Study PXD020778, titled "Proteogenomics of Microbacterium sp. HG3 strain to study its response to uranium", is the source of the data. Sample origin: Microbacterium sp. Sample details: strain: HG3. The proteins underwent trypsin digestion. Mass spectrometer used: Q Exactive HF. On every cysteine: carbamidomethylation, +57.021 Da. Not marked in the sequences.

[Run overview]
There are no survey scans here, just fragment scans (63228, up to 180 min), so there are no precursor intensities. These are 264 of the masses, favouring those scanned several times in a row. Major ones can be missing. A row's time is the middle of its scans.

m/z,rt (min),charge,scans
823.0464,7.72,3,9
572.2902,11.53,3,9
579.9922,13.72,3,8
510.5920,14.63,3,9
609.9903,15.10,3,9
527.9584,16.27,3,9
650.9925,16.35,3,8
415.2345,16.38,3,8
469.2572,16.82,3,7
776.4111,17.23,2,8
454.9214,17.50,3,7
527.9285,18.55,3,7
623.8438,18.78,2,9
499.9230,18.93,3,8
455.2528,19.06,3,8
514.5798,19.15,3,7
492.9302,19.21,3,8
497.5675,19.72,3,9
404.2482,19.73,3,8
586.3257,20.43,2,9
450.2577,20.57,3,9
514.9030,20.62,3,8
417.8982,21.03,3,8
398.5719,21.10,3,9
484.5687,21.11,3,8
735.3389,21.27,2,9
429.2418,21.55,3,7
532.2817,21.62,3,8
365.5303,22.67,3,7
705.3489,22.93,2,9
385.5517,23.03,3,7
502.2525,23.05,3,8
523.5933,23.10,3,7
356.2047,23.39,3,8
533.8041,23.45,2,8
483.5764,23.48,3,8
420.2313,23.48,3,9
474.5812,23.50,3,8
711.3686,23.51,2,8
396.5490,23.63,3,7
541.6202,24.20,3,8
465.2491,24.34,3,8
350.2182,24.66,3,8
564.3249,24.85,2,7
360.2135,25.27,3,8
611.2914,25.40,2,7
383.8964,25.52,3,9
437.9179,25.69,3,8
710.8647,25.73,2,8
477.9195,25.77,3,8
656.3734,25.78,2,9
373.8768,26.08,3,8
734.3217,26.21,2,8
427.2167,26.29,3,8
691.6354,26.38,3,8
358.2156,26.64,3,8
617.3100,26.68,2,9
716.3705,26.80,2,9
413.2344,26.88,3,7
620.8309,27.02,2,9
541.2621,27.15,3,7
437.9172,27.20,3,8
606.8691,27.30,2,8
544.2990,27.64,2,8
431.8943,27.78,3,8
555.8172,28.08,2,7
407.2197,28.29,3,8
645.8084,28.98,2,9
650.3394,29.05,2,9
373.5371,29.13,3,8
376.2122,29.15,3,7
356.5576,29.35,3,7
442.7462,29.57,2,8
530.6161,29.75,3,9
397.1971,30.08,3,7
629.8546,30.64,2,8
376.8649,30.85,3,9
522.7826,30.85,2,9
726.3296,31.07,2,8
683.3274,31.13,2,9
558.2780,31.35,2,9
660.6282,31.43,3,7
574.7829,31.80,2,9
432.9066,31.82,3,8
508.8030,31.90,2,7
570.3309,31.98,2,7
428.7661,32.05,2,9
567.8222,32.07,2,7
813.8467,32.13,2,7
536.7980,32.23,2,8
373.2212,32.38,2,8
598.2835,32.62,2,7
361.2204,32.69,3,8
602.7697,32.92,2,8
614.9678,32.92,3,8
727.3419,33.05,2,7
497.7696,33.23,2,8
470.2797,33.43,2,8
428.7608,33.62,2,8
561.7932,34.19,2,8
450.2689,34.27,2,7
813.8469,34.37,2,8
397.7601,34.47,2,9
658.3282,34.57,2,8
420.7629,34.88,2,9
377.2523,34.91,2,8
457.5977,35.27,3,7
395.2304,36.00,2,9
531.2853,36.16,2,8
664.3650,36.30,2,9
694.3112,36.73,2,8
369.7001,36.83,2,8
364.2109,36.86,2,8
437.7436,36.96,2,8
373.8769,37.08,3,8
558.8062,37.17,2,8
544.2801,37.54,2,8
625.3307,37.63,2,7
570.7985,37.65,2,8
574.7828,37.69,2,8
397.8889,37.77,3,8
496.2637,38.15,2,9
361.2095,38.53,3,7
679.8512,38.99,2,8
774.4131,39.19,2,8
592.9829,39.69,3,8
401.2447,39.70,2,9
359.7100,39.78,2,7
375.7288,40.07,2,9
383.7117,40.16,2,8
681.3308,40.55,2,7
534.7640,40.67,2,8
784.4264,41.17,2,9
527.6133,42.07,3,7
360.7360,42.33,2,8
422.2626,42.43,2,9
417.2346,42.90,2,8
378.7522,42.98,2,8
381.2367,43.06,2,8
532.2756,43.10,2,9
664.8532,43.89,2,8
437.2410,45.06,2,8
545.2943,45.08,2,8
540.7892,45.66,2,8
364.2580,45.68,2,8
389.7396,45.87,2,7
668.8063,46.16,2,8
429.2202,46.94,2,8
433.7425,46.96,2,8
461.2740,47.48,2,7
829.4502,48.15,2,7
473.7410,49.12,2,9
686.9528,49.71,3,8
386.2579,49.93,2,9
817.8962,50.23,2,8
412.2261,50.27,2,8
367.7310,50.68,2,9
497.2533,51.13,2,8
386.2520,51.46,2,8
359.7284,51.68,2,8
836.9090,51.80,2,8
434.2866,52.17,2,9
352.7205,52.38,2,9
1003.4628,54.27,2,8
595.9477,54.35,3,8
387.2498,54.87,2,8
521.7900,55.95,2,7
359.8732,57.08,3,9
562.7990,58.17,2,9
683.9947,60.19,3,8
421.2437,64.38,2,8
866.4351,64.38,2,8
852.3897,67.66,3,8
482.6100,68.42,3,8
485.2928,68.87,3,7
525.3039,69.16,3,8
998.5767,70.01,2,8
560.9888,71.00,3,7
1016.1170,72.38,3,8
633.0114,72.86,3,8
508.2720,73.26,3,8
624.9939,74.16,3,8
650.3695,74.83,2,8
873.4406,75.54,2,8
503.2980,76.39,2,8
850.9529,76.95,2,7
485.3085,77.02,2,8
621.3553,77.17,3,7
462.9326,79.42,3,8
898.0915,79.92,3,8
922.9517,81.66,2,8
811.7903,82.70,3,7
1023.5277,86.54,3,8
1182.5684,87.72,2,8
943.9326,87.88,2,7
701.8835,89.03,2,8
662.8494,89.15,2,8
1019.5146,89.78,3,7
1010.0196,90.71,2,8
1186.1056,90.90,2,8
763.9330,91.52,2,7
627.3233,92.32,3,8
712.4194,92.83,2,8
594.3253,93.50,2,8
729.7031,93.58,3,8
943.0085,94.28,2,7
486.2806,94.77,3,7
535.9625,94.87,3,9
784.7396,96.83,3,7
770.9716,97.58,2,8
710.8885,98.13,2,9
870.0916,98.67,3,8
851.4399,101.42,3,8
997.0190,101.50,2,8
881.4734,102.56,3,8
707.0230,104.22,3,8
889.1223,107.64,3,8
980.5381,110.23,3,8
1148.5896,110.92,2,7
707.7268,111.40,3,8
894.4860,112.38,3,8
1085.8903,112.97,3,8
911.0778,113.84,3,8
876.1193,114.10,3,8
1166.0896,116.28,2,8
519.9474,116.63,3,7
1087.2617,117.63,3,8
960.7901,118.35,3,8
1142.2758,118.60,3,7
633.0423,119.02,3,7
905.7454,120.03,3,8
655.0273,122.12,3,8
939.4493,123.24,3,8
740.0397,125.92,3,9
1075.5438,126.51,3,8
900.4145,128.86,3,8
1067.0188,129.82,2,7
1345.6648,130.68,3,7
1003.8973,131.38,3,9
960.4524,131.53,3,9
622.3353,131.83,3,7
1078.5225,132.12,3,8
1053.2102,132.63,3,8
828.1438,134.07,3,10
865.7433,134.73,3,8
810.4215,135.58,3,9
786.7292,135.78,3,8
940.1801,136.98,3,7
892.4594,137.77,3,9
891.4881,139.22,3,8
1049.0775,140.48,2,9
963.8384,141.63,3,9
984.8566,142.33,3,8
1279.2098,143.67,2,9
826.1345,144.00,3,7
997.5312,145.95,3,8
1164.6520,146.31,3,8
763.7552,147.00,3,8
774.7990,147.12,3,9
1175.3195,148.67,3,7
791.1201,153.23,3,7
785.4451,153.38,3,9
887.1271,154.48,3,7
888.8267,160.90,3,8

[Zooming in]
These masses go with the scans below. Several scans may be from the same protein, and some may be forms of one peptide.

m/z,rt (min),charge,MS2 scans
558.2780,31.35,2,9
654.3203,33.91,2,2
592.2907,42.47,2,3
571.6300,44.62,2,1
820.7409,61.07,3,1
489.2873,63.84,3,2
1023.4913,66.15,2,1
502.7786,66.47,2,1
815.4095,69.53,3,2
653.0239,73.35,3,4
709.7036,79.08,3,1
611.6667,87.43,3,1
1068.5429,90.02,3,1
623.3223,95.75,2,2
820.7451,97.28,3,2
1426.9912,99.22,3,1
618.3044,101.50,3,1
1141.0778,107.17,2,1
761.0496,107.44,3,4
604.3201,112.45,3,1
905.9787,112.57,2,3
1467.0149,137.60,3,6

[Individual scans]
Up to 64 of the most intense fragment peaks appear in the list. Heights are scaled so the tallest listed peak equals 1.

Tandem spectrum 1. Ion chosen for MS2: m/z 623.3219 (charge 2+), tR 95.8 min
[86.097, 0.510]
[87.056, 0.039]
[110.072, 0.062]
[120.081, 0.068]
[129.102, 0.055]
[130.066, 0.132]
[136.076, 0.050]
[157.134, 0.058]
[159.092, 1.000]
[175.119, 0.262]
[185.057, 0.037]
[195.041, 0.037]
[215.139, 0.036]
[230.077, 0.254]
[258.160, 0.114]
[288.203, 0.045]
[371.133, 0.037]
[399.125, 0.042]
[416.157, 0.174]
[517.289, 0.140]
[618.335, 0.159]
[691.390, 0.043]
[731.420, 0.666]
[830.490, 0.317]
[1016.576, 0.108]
Proposed sequence: DNWVLTGWVR
ID confidence: confident
Interpreted peaks:
y1	175.119
y4	517.289
y5	618.335
y6	731.420
y7	830.490
y8	1016.576
b2	230.077
b3	416.157
b3-NH3	399.125
int LT	215.139
immonium L/I	86.097
immonium N	87.056
immonium W	159.092

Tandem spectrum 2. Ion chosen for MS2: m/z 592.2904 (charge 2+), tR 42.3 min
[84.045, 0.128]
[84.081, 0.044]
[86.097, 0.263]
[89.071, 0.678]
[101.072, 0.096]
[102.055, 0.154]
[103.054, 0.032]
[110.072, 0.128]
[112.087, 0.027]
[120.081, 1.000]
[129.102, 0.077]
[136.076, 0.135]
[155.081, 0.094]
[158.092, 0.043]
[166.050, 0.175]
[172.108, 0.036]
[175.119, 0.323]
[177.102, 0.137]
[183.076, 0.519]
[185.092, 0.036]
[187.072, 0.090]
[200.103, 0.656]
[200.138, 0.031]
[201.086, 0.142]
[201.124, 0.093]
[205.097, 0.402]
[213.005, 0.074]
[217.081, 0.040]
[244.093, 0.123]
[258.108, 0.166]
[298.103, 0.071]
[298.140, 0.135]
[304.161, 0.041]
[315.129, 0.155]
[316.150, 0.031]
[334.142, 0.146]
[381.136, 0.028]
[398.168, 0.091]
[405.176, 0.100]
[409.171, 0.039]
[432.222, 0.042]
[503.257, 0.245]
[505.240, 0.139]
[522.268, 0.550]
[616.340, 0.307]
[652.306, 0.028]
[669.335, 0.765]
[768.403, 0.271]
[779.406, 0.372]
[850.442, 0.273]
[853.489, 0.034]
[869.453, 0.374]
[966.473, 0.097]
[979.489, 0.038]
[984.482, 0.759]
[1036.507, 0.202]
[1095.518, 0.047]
Proposed sequence: FGEAYLAQER
ID confidence: confident
Interpreted peaks:
y1	175.119
y2	304.161
y3	432.222
y4	503.257
y5	616.340
y6	779.406
y7	850.442
y8	979.489
y9	1036.507
b2	205.097
b3	334.142
b4	405.176
y1-NH3	158.092
a2	177.102
int GEA	258.108
immonium E-H2O	84.045
immonium L/I	86.097
immonium Q	101.072
immonium E	102.055
immonium R-NH3	112.087
immonium F	120.081
immonium Y	136.076
Probably co-isolated: AQDTVFPSYR (2+), giving b2 200.103, b3 315.129, y4 522.268, y5 669.335, y6 768.403, y7 869.453, y8 984.482

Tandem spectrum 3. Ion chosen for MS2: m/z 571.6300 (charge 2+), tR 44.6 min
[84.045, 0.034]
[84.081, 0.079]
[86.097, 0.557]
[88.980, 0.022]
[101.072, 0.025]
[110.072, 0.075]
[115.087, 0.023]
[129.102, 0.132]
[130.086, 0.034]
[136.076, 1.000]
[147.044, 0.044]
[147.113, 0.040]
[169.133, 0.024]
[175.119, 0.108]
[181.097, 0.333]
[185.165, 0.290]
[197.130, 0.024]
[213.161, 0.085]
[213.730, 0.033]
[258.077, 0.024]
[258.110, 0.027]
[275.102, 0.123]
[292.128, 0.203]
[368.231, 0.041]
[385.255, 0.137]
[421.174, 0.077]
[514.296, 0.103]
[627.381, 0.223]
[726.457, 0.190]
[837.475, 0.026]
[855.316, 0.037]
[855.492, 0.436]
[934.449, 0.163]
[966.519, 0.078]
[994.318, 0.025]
Proposed sequence: unknown

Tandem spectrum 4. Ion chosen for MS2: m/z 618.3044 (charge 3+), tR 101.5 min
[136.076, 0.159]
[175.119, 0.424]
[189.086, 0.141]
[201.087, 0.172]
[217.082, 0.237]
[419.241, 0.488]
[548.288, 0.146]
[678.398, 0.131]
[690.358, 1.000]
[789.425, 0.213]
Proposed sequence: SEIEEYAELVAAEPFR
ID confidence: probable
Interpreted peaks:
y1	175.119
y3	419.241
y4	548.288
y6	690.358
y7	789.425
b2	217.082
a2	189.086
int AE	201.087
immonium Y	136.076

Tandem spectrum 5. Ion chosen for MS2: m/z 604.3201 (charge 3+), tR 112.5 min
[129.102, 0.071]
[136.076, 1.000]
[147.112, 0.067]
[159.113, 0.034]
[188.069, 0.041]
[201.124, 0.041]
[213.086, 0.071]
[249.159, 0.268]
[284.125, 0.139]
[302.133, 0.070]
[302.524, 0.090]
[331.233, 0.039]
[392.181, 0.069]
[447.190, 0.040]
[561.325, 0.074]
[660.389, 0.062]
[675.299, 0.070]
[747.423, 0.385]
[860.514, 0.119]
Proposed sequence: YIDLPDAYLSVTEAIK
ID confidence: possible
Other possibilities: YIDLPDAYLSVTEALK [possible]
These differ only by I and L, which have the same mass.
Interpreted peaks (best match):
y1	147.112
y3	331.233
y5	561.325
y6	660.389
y7	747.423
y8	860.514
b3	392.181
y1-H2O	129.102
a2	249.159
int LS	201.124
int PD	213.086
int PDA	284.125
int TEA	302.133
immonium Y	136.076

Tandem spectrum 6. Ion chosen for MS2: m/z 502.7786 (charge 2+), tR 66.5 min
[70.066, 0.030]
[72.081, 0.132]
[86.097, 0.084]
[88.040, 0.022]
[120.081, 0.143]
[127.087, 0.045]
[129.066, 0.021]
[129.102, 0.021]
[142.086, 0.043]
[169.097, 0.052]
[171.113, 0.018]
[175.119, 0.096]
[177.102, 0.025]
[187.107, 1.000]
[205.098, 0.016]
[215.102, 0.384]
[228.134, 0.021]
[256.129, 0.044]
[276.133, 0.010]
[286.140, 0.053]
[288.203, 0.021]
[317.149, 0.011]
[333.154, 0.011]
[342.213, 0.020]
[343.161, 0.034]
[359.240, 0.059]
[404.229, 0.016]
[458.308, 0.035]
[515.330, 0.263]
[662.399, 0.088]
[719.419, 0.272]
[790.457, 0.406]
Proposed sequence: DVAGFGVALR
ID confidence: confident
Interpreted peaks:
y1	175.119
y2	288.203
y3	359.240
y4	458.308
y5	515.330
y6	662.399
y7	719.419
y8	790.457
b2	215.102
b3	286.140
b4	343.161
y3-NH3	342.213
a1	88.040
a2	187.107
int AG	129.066
int VA	171.113
int GF-CO	177.102
int GF	205.098
int VAG	228.134
int AGF	276.133
int AGFG	333.154
immonium V	72.081
immonium L/I	86.097
immonium F	120.081

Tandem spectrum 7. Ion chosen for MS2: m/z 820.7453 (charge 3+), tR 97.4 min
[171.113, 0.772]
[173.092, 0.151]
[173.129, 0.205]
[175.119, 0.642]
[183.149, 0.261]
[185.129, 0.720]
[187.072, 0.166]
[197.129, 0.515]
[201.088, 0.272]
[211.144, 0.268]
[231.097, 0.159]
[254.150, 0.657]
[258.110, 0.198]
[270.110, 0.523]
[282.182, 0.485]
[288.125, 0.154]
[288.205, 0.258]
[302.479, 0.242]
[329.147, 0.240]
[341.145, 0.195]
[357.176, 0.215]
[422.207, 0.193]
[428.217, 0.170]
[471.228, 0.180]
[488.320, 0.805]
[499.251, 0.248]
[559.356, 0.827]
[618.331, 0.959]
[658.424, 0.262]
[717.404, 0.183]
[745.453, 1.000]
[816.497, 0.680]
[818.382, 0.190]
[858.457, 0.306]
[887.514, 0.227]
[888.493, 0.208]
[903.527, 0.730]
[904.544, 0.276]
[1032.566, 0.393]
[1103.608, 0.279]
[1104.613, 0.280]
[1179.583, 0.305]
Proposed sequence: VAADAAAQTAADATEAESASVASLLR
ID confidence: possible
Other possibilities: VAADAAAQTAAEASEAESASVASLLR [unlikely]
The fragments do not clearly separate these candidates.
Interpreted peaks (best match):
y1	175.119
y2	288.205
y4	488.320
y5	559.356
y6	658.424
y7	745.453
y8	816.497
y9	903.527
y10	1032.566
y11	1103.608
b2	171.113
b4	357.176
b5	428.217
b6	499.251
int TA	173.092
int AD	187.072
int EA	201.088
int TE	231.097
int AAD	258.110
int AADA	329.147
y11 iso1	1104.613

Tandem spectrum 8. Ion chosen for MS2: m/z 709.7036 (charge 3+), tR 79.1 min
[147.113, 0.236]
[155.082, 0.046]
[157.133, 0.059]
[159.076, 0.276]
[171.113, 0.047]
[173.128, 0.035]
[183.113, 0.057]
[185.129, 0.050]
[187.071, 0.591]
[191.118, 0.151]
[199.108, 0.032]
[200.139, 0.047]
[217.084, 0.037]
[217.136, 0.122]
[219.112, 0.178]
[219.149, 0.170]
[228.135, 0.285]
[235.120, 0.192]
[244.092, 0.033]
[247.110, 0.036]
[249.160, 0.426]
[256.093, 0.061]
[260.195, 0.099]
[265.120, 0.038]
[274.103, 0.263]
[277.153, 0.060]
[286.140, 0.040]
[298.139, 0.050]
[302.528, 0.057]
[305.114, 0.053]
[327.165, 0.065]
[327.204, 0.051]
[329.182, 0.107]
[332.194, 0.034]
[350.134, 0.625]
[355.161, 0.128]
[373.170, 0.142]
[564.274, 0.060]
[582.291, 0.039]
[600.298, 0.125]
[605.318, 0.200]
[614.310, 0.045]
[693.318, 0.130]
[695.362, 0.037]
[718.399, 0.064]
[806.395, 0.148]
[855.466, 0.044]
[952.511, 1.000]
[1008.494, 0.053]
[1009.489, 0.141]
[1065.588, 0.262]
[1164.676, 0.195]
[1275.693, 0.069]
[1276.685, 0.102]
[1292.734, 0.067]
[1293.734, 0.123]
Proposed sequence: GEYLGDTVQVIPHITDEIK
ID confidence: confident
Interpreted peaks:
y1	147.113
y2	260.195
y5	605.318
y6	718.399
y7	855.466
y8	952.511
y9	1065.588
y10	1164.676
y11	1292.734
b2	187.071
b3	350.134
y11-NH3	1275.693
a2	159.076
int LG	171.113
int VQ-CO	200.139
int DT	217.084
int VQ	228.135
int PH	235.120
int YL-CO	249.160
int GDT-H2O	256.093
int GDT	274.103
int YL	277.153
int LGD	286.140
int VQV	327.204
int TVQ	329.182
int GDTV	373.170
int PHITD	564.274
int PHITDE	693.318

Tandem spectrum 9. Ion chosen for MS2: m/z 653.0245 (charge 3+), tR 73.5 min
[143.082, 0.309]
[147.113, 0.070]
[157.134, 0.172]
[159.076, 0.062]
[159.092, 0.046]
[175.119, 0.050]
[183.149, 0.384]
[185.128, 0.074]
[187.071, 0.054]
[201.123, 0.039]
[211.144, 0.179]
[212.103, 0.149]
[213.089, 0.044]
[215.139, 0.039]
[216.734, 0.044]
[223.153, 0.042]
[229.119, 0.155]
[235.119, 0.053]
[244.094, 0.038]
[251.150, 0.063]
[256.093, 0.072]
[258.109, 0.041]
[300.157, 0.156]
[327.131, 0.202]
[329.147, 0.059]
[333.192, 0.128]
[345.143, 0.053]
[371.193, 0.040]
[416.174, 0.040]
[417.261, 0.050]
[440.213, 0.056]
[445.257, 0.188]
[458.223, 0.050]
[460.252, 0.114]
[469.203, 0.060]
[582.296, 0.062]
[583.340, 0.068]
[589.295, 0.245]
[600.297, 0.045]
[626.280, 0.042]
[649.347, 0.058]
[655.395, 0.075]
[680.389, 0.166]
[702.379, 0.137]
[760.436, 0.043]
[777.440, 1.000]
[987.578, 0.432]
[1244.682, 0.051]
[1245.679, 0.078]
Proposed sequence: AAIDGTAIDAAPLPPHIWK
ID confidence: confident
Interpreted peaks:
y1	147.113
y2	333.192
y4	583.340
y5	680.389
y6	777.440
y8	987.578
y11	1244.682
b2	143.082
b4	371.193
b7	600.297
int AI-CO	157.134
int GT	159.076
int PL-CO	183.149
int AI	185.128
int DA	187.071
int ID-CO	201.123
int PL	211.144
int HI-CO	223.153
int ID	229.119
int PH	235.119
int HI	251.150
int DAA	258.109
int AID	300.157
int DGTA	345.143
int LPPH	445.257
int PLPPHI	655.395
immonium W	159.092
y11 iso1	1245.679

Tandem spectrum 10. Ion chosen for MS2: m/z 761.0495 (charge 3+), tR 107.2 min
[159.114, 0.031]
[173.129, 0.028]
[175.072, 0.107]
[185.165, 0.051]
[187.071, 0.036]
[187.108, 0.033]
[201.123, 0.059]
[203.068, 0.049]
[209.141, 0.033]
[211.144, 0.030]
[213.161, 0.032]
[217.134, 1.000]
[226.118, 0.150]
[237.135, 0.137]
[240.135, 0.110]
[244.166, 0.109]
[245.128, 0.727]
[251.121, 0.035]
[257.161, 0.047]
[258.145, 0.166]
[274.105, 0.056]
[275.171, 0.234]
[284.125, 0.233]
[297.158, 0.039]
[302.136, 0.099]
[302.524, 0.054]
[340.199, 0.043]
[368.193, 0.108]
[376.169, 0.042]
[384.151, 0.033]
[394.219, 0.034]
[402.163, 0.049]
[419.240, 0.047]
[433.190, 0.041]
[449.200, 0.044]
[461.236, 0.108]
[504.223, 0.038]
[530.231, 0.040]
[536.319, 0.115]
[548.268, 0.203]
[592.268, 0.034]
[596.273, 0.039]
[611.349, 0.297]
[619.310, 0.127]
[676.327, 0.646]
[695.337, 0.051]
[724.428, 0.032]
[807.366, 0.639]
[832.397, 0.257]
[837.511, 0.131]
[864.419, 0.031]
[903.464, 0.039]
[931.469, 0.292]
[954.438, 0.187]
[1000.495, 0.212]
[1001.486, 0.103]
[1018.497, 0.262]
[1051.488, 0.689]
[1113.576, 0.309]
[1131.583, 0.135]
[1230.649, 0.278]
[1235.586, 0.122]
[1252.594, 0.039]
Proposed sequence: DSVFFVHVSLVPFMGASGEQK
ID confidence: confident
Interpreted peaks:
y2	275.171
y4	461.236
y5	548.268
y6	619.310
y7	676.327
y8	807.366
y9	954.438
y10	1051.488
b2	203.068
b3	302.136
b4	449.200
b5	596.273
b6	695.337
b7	832.397
b8	931.469
b9	1018.497
b10	1131.583
b11	1230.649
y2-H2O	257.161
y2-NH3	258.145
b3-H2O	284.125
b9-H2O	1000.495
b10-H2O	1113.576
a2	175.072
int SV-CO	159.114
int SL-CO	173.129
int LV-CO	185.165
int GE	187.071
int SV	187.108
int SL	201.123
int VH-CO	209.141
int LV	213.161
int PF-CO	217.134
int VH	237.135
int PF	245.128
int SGE	274.105
int PFM	376.169
int SGEQ	402.163
int PFMG	433.190

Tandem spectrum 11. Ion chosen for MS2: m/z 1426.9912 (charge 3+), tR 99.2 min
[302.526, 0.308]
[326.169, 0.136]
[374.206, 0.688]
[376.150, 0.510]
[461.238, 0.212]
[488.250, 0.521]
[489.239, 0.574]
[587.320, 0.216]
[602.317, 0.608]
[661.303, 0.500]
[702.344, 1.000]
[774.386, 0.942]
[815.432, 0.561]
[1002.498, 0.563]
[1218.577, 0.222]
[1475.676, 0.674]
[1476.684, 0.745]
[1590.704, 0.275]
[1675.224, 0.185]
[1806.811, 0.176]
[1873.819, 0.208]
Proposed sequence: LDPYLNVDPGTMNPFQHGEVFVTDDGAETDLDIGHYER picked at isotope +2
ID confidence: likely
Interpreted peaks:
y5	661.303
y6	774.386
y8	1002.498
y10	1218.577
y13	1475.676
y14	1590.704
y16	1806.811
b3	326.169
b4	489.239
b5	602.317
b7	815.432
a4	461.238
int PYL	374.206
int DPY	376.150
int PYLN	488.250
int PYLNV	587.320
int PYLNVD	702.344
y13 iso1	1476.684

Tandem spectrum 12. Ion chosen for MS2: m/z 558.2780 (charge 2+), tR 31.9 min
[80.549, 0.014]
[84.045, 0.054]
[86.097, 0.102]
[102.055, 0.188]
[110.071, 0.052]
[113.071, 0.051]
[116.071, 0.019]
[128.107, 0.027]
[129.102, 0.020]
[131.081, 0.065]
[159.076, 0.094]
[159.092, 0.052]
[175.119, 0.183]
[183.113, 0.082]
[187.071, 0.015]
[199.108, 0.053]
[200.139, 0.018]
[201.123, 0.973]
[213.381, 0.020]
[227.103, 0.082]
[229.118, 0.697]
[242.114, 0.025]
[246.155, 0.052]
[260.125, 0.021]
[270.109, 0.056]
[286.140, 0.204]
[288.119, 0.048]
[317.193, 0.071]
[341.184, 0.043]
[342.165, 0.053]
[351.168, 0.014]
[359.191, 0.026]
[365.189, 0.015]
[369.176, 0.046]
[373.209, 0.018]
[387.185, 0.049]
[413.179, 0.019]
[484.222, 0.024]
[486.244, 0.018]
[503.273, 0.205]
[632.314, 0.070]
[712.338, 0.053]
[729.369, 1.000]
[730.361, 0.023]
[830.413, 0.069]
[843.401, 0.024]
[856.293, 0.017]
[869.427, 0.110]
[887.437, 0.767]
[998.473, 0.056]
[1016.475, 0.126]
Proposed sequence: VEGTPEWAAR
ID confidence: confident
Interpreted peaks:
y1	175.119
y2	246.155
y3	317.193
y4	503.273
y5	632.314
y6	729.369
y6++	365.189
y7	830.413
y8	887.437
y9	1016.475
b2	229.118
b3	286.140
b4	387.185
y4-NH3	486.244
y6-NH3	712.338
y8-H2O	869.427
y9-H2O	998.473
b4-H2O	369.176
a2	201.123
a4	359.191
int GT-CO	131.081
int GT	159.076
int EG	187.071
int TP	199.108
int PE	227.103
int EGT-H2O	270.109
int EGT	288.119
int PEW	413.179
int PEWA	484.222
immonium E-H2O	84.045
immonium E	102.055
immonium W	159.092

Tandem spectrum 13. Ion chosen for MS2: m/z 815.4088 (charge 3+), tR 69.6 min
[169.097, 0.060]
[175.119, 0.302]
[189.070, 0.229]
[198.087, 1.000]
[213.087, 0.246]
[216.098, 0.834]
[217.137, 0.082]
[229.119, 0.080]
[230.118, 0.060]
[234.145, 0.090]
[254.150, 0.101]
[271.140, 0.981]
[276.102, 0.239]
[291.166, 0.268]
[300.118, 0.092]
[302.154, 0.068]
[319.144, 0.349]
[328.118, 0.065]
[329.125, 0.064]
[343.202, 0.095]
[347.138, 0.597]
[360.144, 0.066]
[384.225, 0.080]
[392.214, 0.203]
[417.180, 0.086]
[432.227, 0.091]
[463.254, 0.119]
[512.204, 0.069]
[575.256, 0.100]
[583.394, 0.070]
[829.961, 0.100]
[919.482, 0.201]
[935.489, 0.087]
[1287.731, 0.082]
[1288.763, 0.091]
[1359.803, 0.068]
Proposed sequence: ASGMIDPDPSDAPTRPILFATGSK
ID confidence: probable
Interpreted peaks:
y2	234.145
y3	291.166
y4	392.214
y5	463.254
y12	1287.731
y18++	935.489
b3	216.098
b4	347.138
b3-H2O	198.087
b4-H2O	329.125
a4	319.144
int AP	169.097
int GM	189.070
int DP	213.087
int ID	229.119
int SGM	276.102
int DPS	300.118
int GMI	302.154
int GMID	417.180

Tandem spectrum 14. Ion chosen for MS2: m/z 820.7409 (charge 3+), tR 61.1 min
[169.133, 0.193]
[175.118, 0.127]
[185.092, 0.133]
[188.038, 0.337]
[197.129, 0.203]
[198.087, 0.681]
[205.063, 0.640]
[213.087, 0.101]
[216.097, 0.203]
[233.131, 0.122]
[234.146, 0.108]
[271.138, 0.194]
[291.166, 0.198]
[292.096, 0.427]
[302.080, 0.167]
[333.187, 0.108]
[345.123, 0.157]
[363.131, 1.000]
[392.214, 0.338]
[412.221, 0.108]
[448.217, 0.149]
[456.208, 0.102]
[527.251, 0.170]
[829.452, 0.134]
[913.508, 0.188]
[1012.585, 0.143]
Compared with scan 13, this peptide measures about 16.00 Da heavier. Shared peaks include scan 13's b3, y2, y3 and y4. Shifted by that mass: scan 13's b4 to 363.131.
Proposed sequence: ASGM[Oxidation]IDPDPSDAPTRPILFATGSK
ID confidence: probable
Interpreted peaks:
y2	234.146
y3	291.166
y4	392.214
y16++	829.452
b3	216.097
b4	363.131
b3-H2O	198.087
b4-H2O	345.123
b5-CH4SO	412.221
int PS	185.092
int GM[Oxidation]	205.063
int DP	213.087
int SGM[Oxidation]	292.096

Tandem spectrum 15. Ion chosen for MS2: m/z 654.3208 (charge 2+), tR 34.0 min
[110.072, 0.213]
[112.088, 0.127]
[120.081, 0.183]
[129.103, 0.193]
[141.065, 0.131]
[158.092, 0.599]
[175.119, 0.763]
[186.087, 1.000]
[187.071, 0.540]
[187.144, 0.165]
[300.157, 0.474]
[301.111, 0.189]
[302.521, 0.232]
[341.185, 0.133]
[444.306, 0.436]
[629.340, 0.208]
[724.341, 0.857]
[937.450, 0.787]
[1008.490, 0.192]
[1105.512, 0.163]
Proposed sequence: DALAGGVGGTYGGGR
ID confidence: probable
Interpreted peaks:
y1	175.119
y8	724.341
y11	937.450
y12	1008.490
b2	187.071
b3	300.157
y1-NH3	158.092
int AGG	186.087
immonium R-NH3	112.088

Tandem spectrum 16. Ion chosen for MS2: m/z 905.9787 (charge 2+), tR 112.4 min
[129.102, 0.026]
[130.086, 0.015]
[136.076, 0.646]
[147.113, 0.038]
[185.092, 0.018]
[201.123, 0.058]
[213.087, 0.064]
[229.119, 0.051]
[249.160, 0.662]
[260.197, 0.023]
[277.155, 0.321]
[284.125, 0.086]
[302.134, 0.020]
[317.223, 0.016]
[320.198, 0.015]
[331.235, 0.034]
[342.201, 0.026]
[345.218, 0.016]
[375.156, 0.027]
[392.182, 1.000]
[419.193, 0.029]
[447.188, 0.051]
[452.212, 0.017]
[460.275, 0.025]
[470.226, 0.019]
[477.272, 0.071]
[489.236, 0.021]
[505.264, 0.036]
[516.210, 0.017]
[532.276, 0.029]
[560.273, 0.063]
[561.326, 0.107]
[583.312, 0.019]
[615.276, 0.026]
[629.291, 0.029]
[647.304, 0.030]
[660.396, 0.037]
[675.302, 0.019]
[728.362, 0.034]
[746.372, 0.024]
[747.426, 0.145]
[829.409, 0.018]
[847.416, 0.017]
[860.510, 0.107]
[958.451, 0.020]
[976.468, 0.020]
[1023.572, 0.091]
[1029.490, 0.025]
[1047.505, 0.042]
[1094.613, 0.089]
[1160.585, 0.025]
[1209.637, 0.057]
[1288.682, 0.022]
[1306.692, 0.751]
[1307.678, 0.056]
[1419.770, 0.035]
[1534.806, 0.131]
Proposed sequence: YIDLPDAYLSVTEAIK
ID confidence: possible
Other possibilities: YIDLPDAYLSVTEALK [possible]
These differ only by I and L, which have the same mass.
Interpreted peaks (best match):
y1	147.113
y2	260.197
y3	331.235
y4	460.275
y5	561.326
y6	660.396
y7	747.426
y8	860.510
y9	1023.572
y10	1094.613
y11	1209.637
y12	1306.692
y13	1419.770
y14	1534.806
b2	277.155
b3	392.182
b4	505.264
y1-H2O	129.102
y1-NH3	130.086
y12-H2O	1288.682
a2	249.160
a4	477.272
int PD-CO	185.092
int LS	201.123
int PD	213.087
int ID	229.119
int PDA	284.125
int TEA	302.134
int IDL	342.201
int PDAY	447.188
int PDAYL	560.273
int PDAYLS	647.304
immonium Y	136.076

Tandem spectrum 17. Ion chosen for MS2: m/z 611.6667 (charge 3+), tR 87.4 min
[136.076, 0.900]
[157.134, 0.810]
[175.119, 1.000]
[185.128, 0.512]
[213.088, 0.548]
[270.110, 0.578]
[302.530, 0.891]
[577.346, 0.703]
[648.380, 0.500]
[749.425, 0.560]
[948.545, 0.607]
Proposed sequence: ALITGGDSGIGAATAIAFAR
ID confidence: probable
Interpreted peaks:
y1	175.119
y5	577.346
y6	648.380
y7	749.425
b2	185.128
a2	157.134

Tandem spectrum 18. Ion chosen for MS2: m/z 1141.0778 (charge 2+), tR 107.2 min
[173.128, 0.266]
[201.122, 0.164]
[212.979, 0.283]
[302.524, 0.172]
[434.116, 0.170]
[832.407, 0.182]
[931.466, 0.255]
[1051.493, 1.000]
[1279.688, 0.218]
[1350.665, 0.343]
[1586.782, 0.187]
The same neutral mass as scan 10, at another charge and at about the same time. The peaks in common include that scan's b7, b8 and y10.
Proposed sequence: DSVFFVHVSLVPFMGASGEQK
ID confidence: possible
Interpreted peaks:
y10	1051.493
y13	1350.665
y15	1586.782
b7	832.407
b8	931.466
int SL-CO	173.128
int SL	201.122

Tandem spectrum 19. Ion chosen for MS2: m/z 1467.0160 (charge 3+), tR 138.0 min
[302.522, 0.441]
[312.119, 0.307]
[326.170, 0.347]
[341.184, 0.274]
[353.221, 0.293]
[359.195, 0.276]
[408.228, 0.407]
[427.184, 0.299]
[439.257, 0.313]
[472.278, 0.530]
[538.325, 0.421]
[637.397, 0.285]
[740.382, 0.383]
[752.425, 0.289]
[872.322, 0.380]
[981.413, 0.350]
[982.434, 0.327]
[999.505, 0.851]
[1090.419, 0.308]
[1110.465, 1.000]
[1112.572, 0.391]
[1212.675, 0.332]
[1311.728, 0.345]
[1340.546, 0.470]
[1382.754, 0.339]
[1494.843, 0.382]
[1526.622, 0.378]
Proposed sequence: not identified

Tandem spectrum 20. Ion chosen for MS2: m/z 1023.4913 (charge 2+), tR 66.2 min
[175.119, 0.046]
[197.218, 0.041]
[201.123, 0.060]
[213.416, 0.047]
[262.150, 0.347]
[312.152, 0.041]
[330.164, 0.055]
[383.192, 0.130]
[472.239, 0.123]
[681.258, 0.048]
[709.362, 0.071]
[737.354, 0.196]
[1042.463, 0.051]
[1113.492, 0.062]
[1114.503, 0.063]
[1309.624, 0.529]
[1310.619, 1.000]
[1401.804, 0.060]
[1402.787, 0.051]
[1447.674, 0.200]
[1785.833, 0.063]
Proposed sequence: DLTAAQHPVATLFGCSDSR
ID confidence: probable
Interpreted peaks:
y1	175.119
y2	262.150
y6	681.258
y9	1042.463
y10	1113.492
y12	1309.624
b3	330.164
b5	472.239
b7	737.354
b3-H2O	312.152
b4-H2O	383.192
a2	201.123
a7	709.362
y10 iso1	1114.503

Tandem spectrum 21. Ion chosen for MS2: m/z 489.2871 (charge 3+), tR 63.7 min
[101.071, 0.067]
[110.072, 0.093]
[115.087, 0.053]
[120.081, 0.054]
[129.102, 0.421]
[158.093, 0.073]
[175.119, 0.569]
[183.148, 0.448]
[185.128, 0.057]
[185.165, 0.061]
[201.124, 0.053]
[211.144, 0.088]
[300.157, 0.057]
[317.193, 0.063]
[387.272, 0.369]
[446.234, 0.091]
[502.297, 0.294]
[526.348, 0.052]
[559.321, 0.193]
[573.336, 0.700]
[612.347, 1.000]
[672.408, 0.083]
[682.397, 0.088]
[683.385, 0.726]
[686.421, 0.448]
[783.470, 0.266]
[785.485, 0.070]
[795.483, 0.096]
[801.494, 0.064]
Proposed sequence: GRVLADAPLADLVR
ID confidence: confident
Interpreted peaks:
y1	175.119
y3	387.272
y4	502.297
y5	573.336
y6	686.421
y7	783.470
b6	612.347
b7	683.385
y1-NH3	158.093
int PL-CO	183.148
int LA	185.128
int PL	211.144
int LAD	300.157

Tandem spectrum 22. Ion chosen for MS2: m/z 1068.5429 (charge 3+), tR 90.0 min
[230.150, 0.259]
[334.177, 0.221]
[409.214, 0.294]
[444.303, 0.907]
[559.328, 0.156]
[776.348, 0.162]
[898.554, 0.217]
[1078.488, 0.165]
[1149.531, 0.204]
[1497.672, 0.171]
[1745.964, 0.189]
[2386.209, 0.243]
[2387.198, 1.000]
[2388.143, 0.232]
Proposed sequence: LGYPLVVRPSFTMGGLGSGFAYDEEDLRR picked at isotope +1
ID confidence: possible
Interpreted peaks:
y3	444.303
y4	559.328
y6++	409.214
b3	334.177
b8	898.554
b17	1745.964
b23	2386.209
y8-NH3	1078.488
y9-NH3	1149.531
y13-NH3	1497.672
b23 iso1	2387.198

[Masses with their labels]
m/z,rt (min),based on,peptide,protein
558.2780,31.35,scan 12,VEGTPEWAAR,-
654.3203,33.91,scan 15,DALAGGVGGTYGGGR,-
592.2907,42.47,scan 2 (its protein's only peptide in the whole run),FGEAYLAQER,Helix-turn-helix domain containing protein (A0AAJ5VCN4) (rests on one peptide)
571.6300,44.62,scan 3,unknown,-
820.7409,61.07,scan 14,ASGM[Oxidation]IDPDPSDAPTRPILFATGSK,Alpha/beta hydrolase (A0ACD4B601)
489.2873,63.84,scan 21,GRVLADAPLADLVR,-
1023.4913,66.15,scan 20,DLTAAQHPVATLFGCSDSR,Carbonic anhydrase (A0ACD4B2T9)
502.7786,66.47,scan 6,DVAGFGVALR,-
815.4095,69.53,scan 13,ASGMIDPDPSDAPTRPILFATGSK,Alpha/beta hydrolase (A0ACD4B601)
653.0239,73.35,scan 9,AAIDGTAIDAAPLPPHIWK,Carbonic anhydrase (A0ACD4B2T9)
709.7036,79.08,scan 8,GEYLGDTVQVIPHITDEIK,pyrG
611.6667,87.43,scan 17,ALITGGDSGIGAATAIAFAR,-
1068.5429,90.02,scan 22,LGYPLVVRPSFTMGGLGSGFAYDEEDLRR picked at isotope +1 (uncertain),-
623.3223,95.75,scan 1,DNWVLTGWVR,Alpha/beta hydrolase (A0ACD4B601)
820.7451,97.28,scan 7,VAADAAAQTAADATEAESASVASLLR (uncertain),-
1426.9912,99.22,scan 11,LDPYLNVDPGTMNPFQHGEVFVTDDGAETDLDIGHYER picked at isotope +2 (uncertain),"pyrG, if the peptide is right"
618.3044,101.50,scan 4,SEIEEYAELVAAEPFR,-
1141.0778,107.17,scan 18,DSVFFVHVSLVPFMGASGEQK (uncertain),"pyrG, if the peptide is right"
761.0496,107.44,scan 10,DSVFFVHVSLVPFMGASGEQK,pyrG
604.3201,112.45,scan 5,YIDLPDAYLSVTEAIK (I or L uncertain),pyrG
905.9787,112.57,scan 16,YIDLPDAYLSVTEAIK (I or L uncertain),pyrG
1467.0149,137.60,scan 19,unknown,-

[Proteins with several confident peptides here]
- Scans 1, 13 and 14: 2 peptides of Alpha/beta hydrolase (NMQ05_17625, A0ACD4B601, Microbacterium maritypicum). These scans cover residues 50-59 and 196-219 of its 266 residues.
- Scans 5, 8, 10 and 16: 3 peptides of CTP synthase (pyrG, A0AAD3X5P0, Microbacterium maritypicum). These scans cover residues 116-134, 180-200 and 313-328 of its 564 residues. Scans 11 and 18 may belong here too.
- Scans 9 and 20: 2 peptides of Carbonic anhydrase (NMQ05_12100, A0ACD4B2T9, Microbacterium maritypicum). These scans cover residues 38-56 and 113-131 of its 229 residues.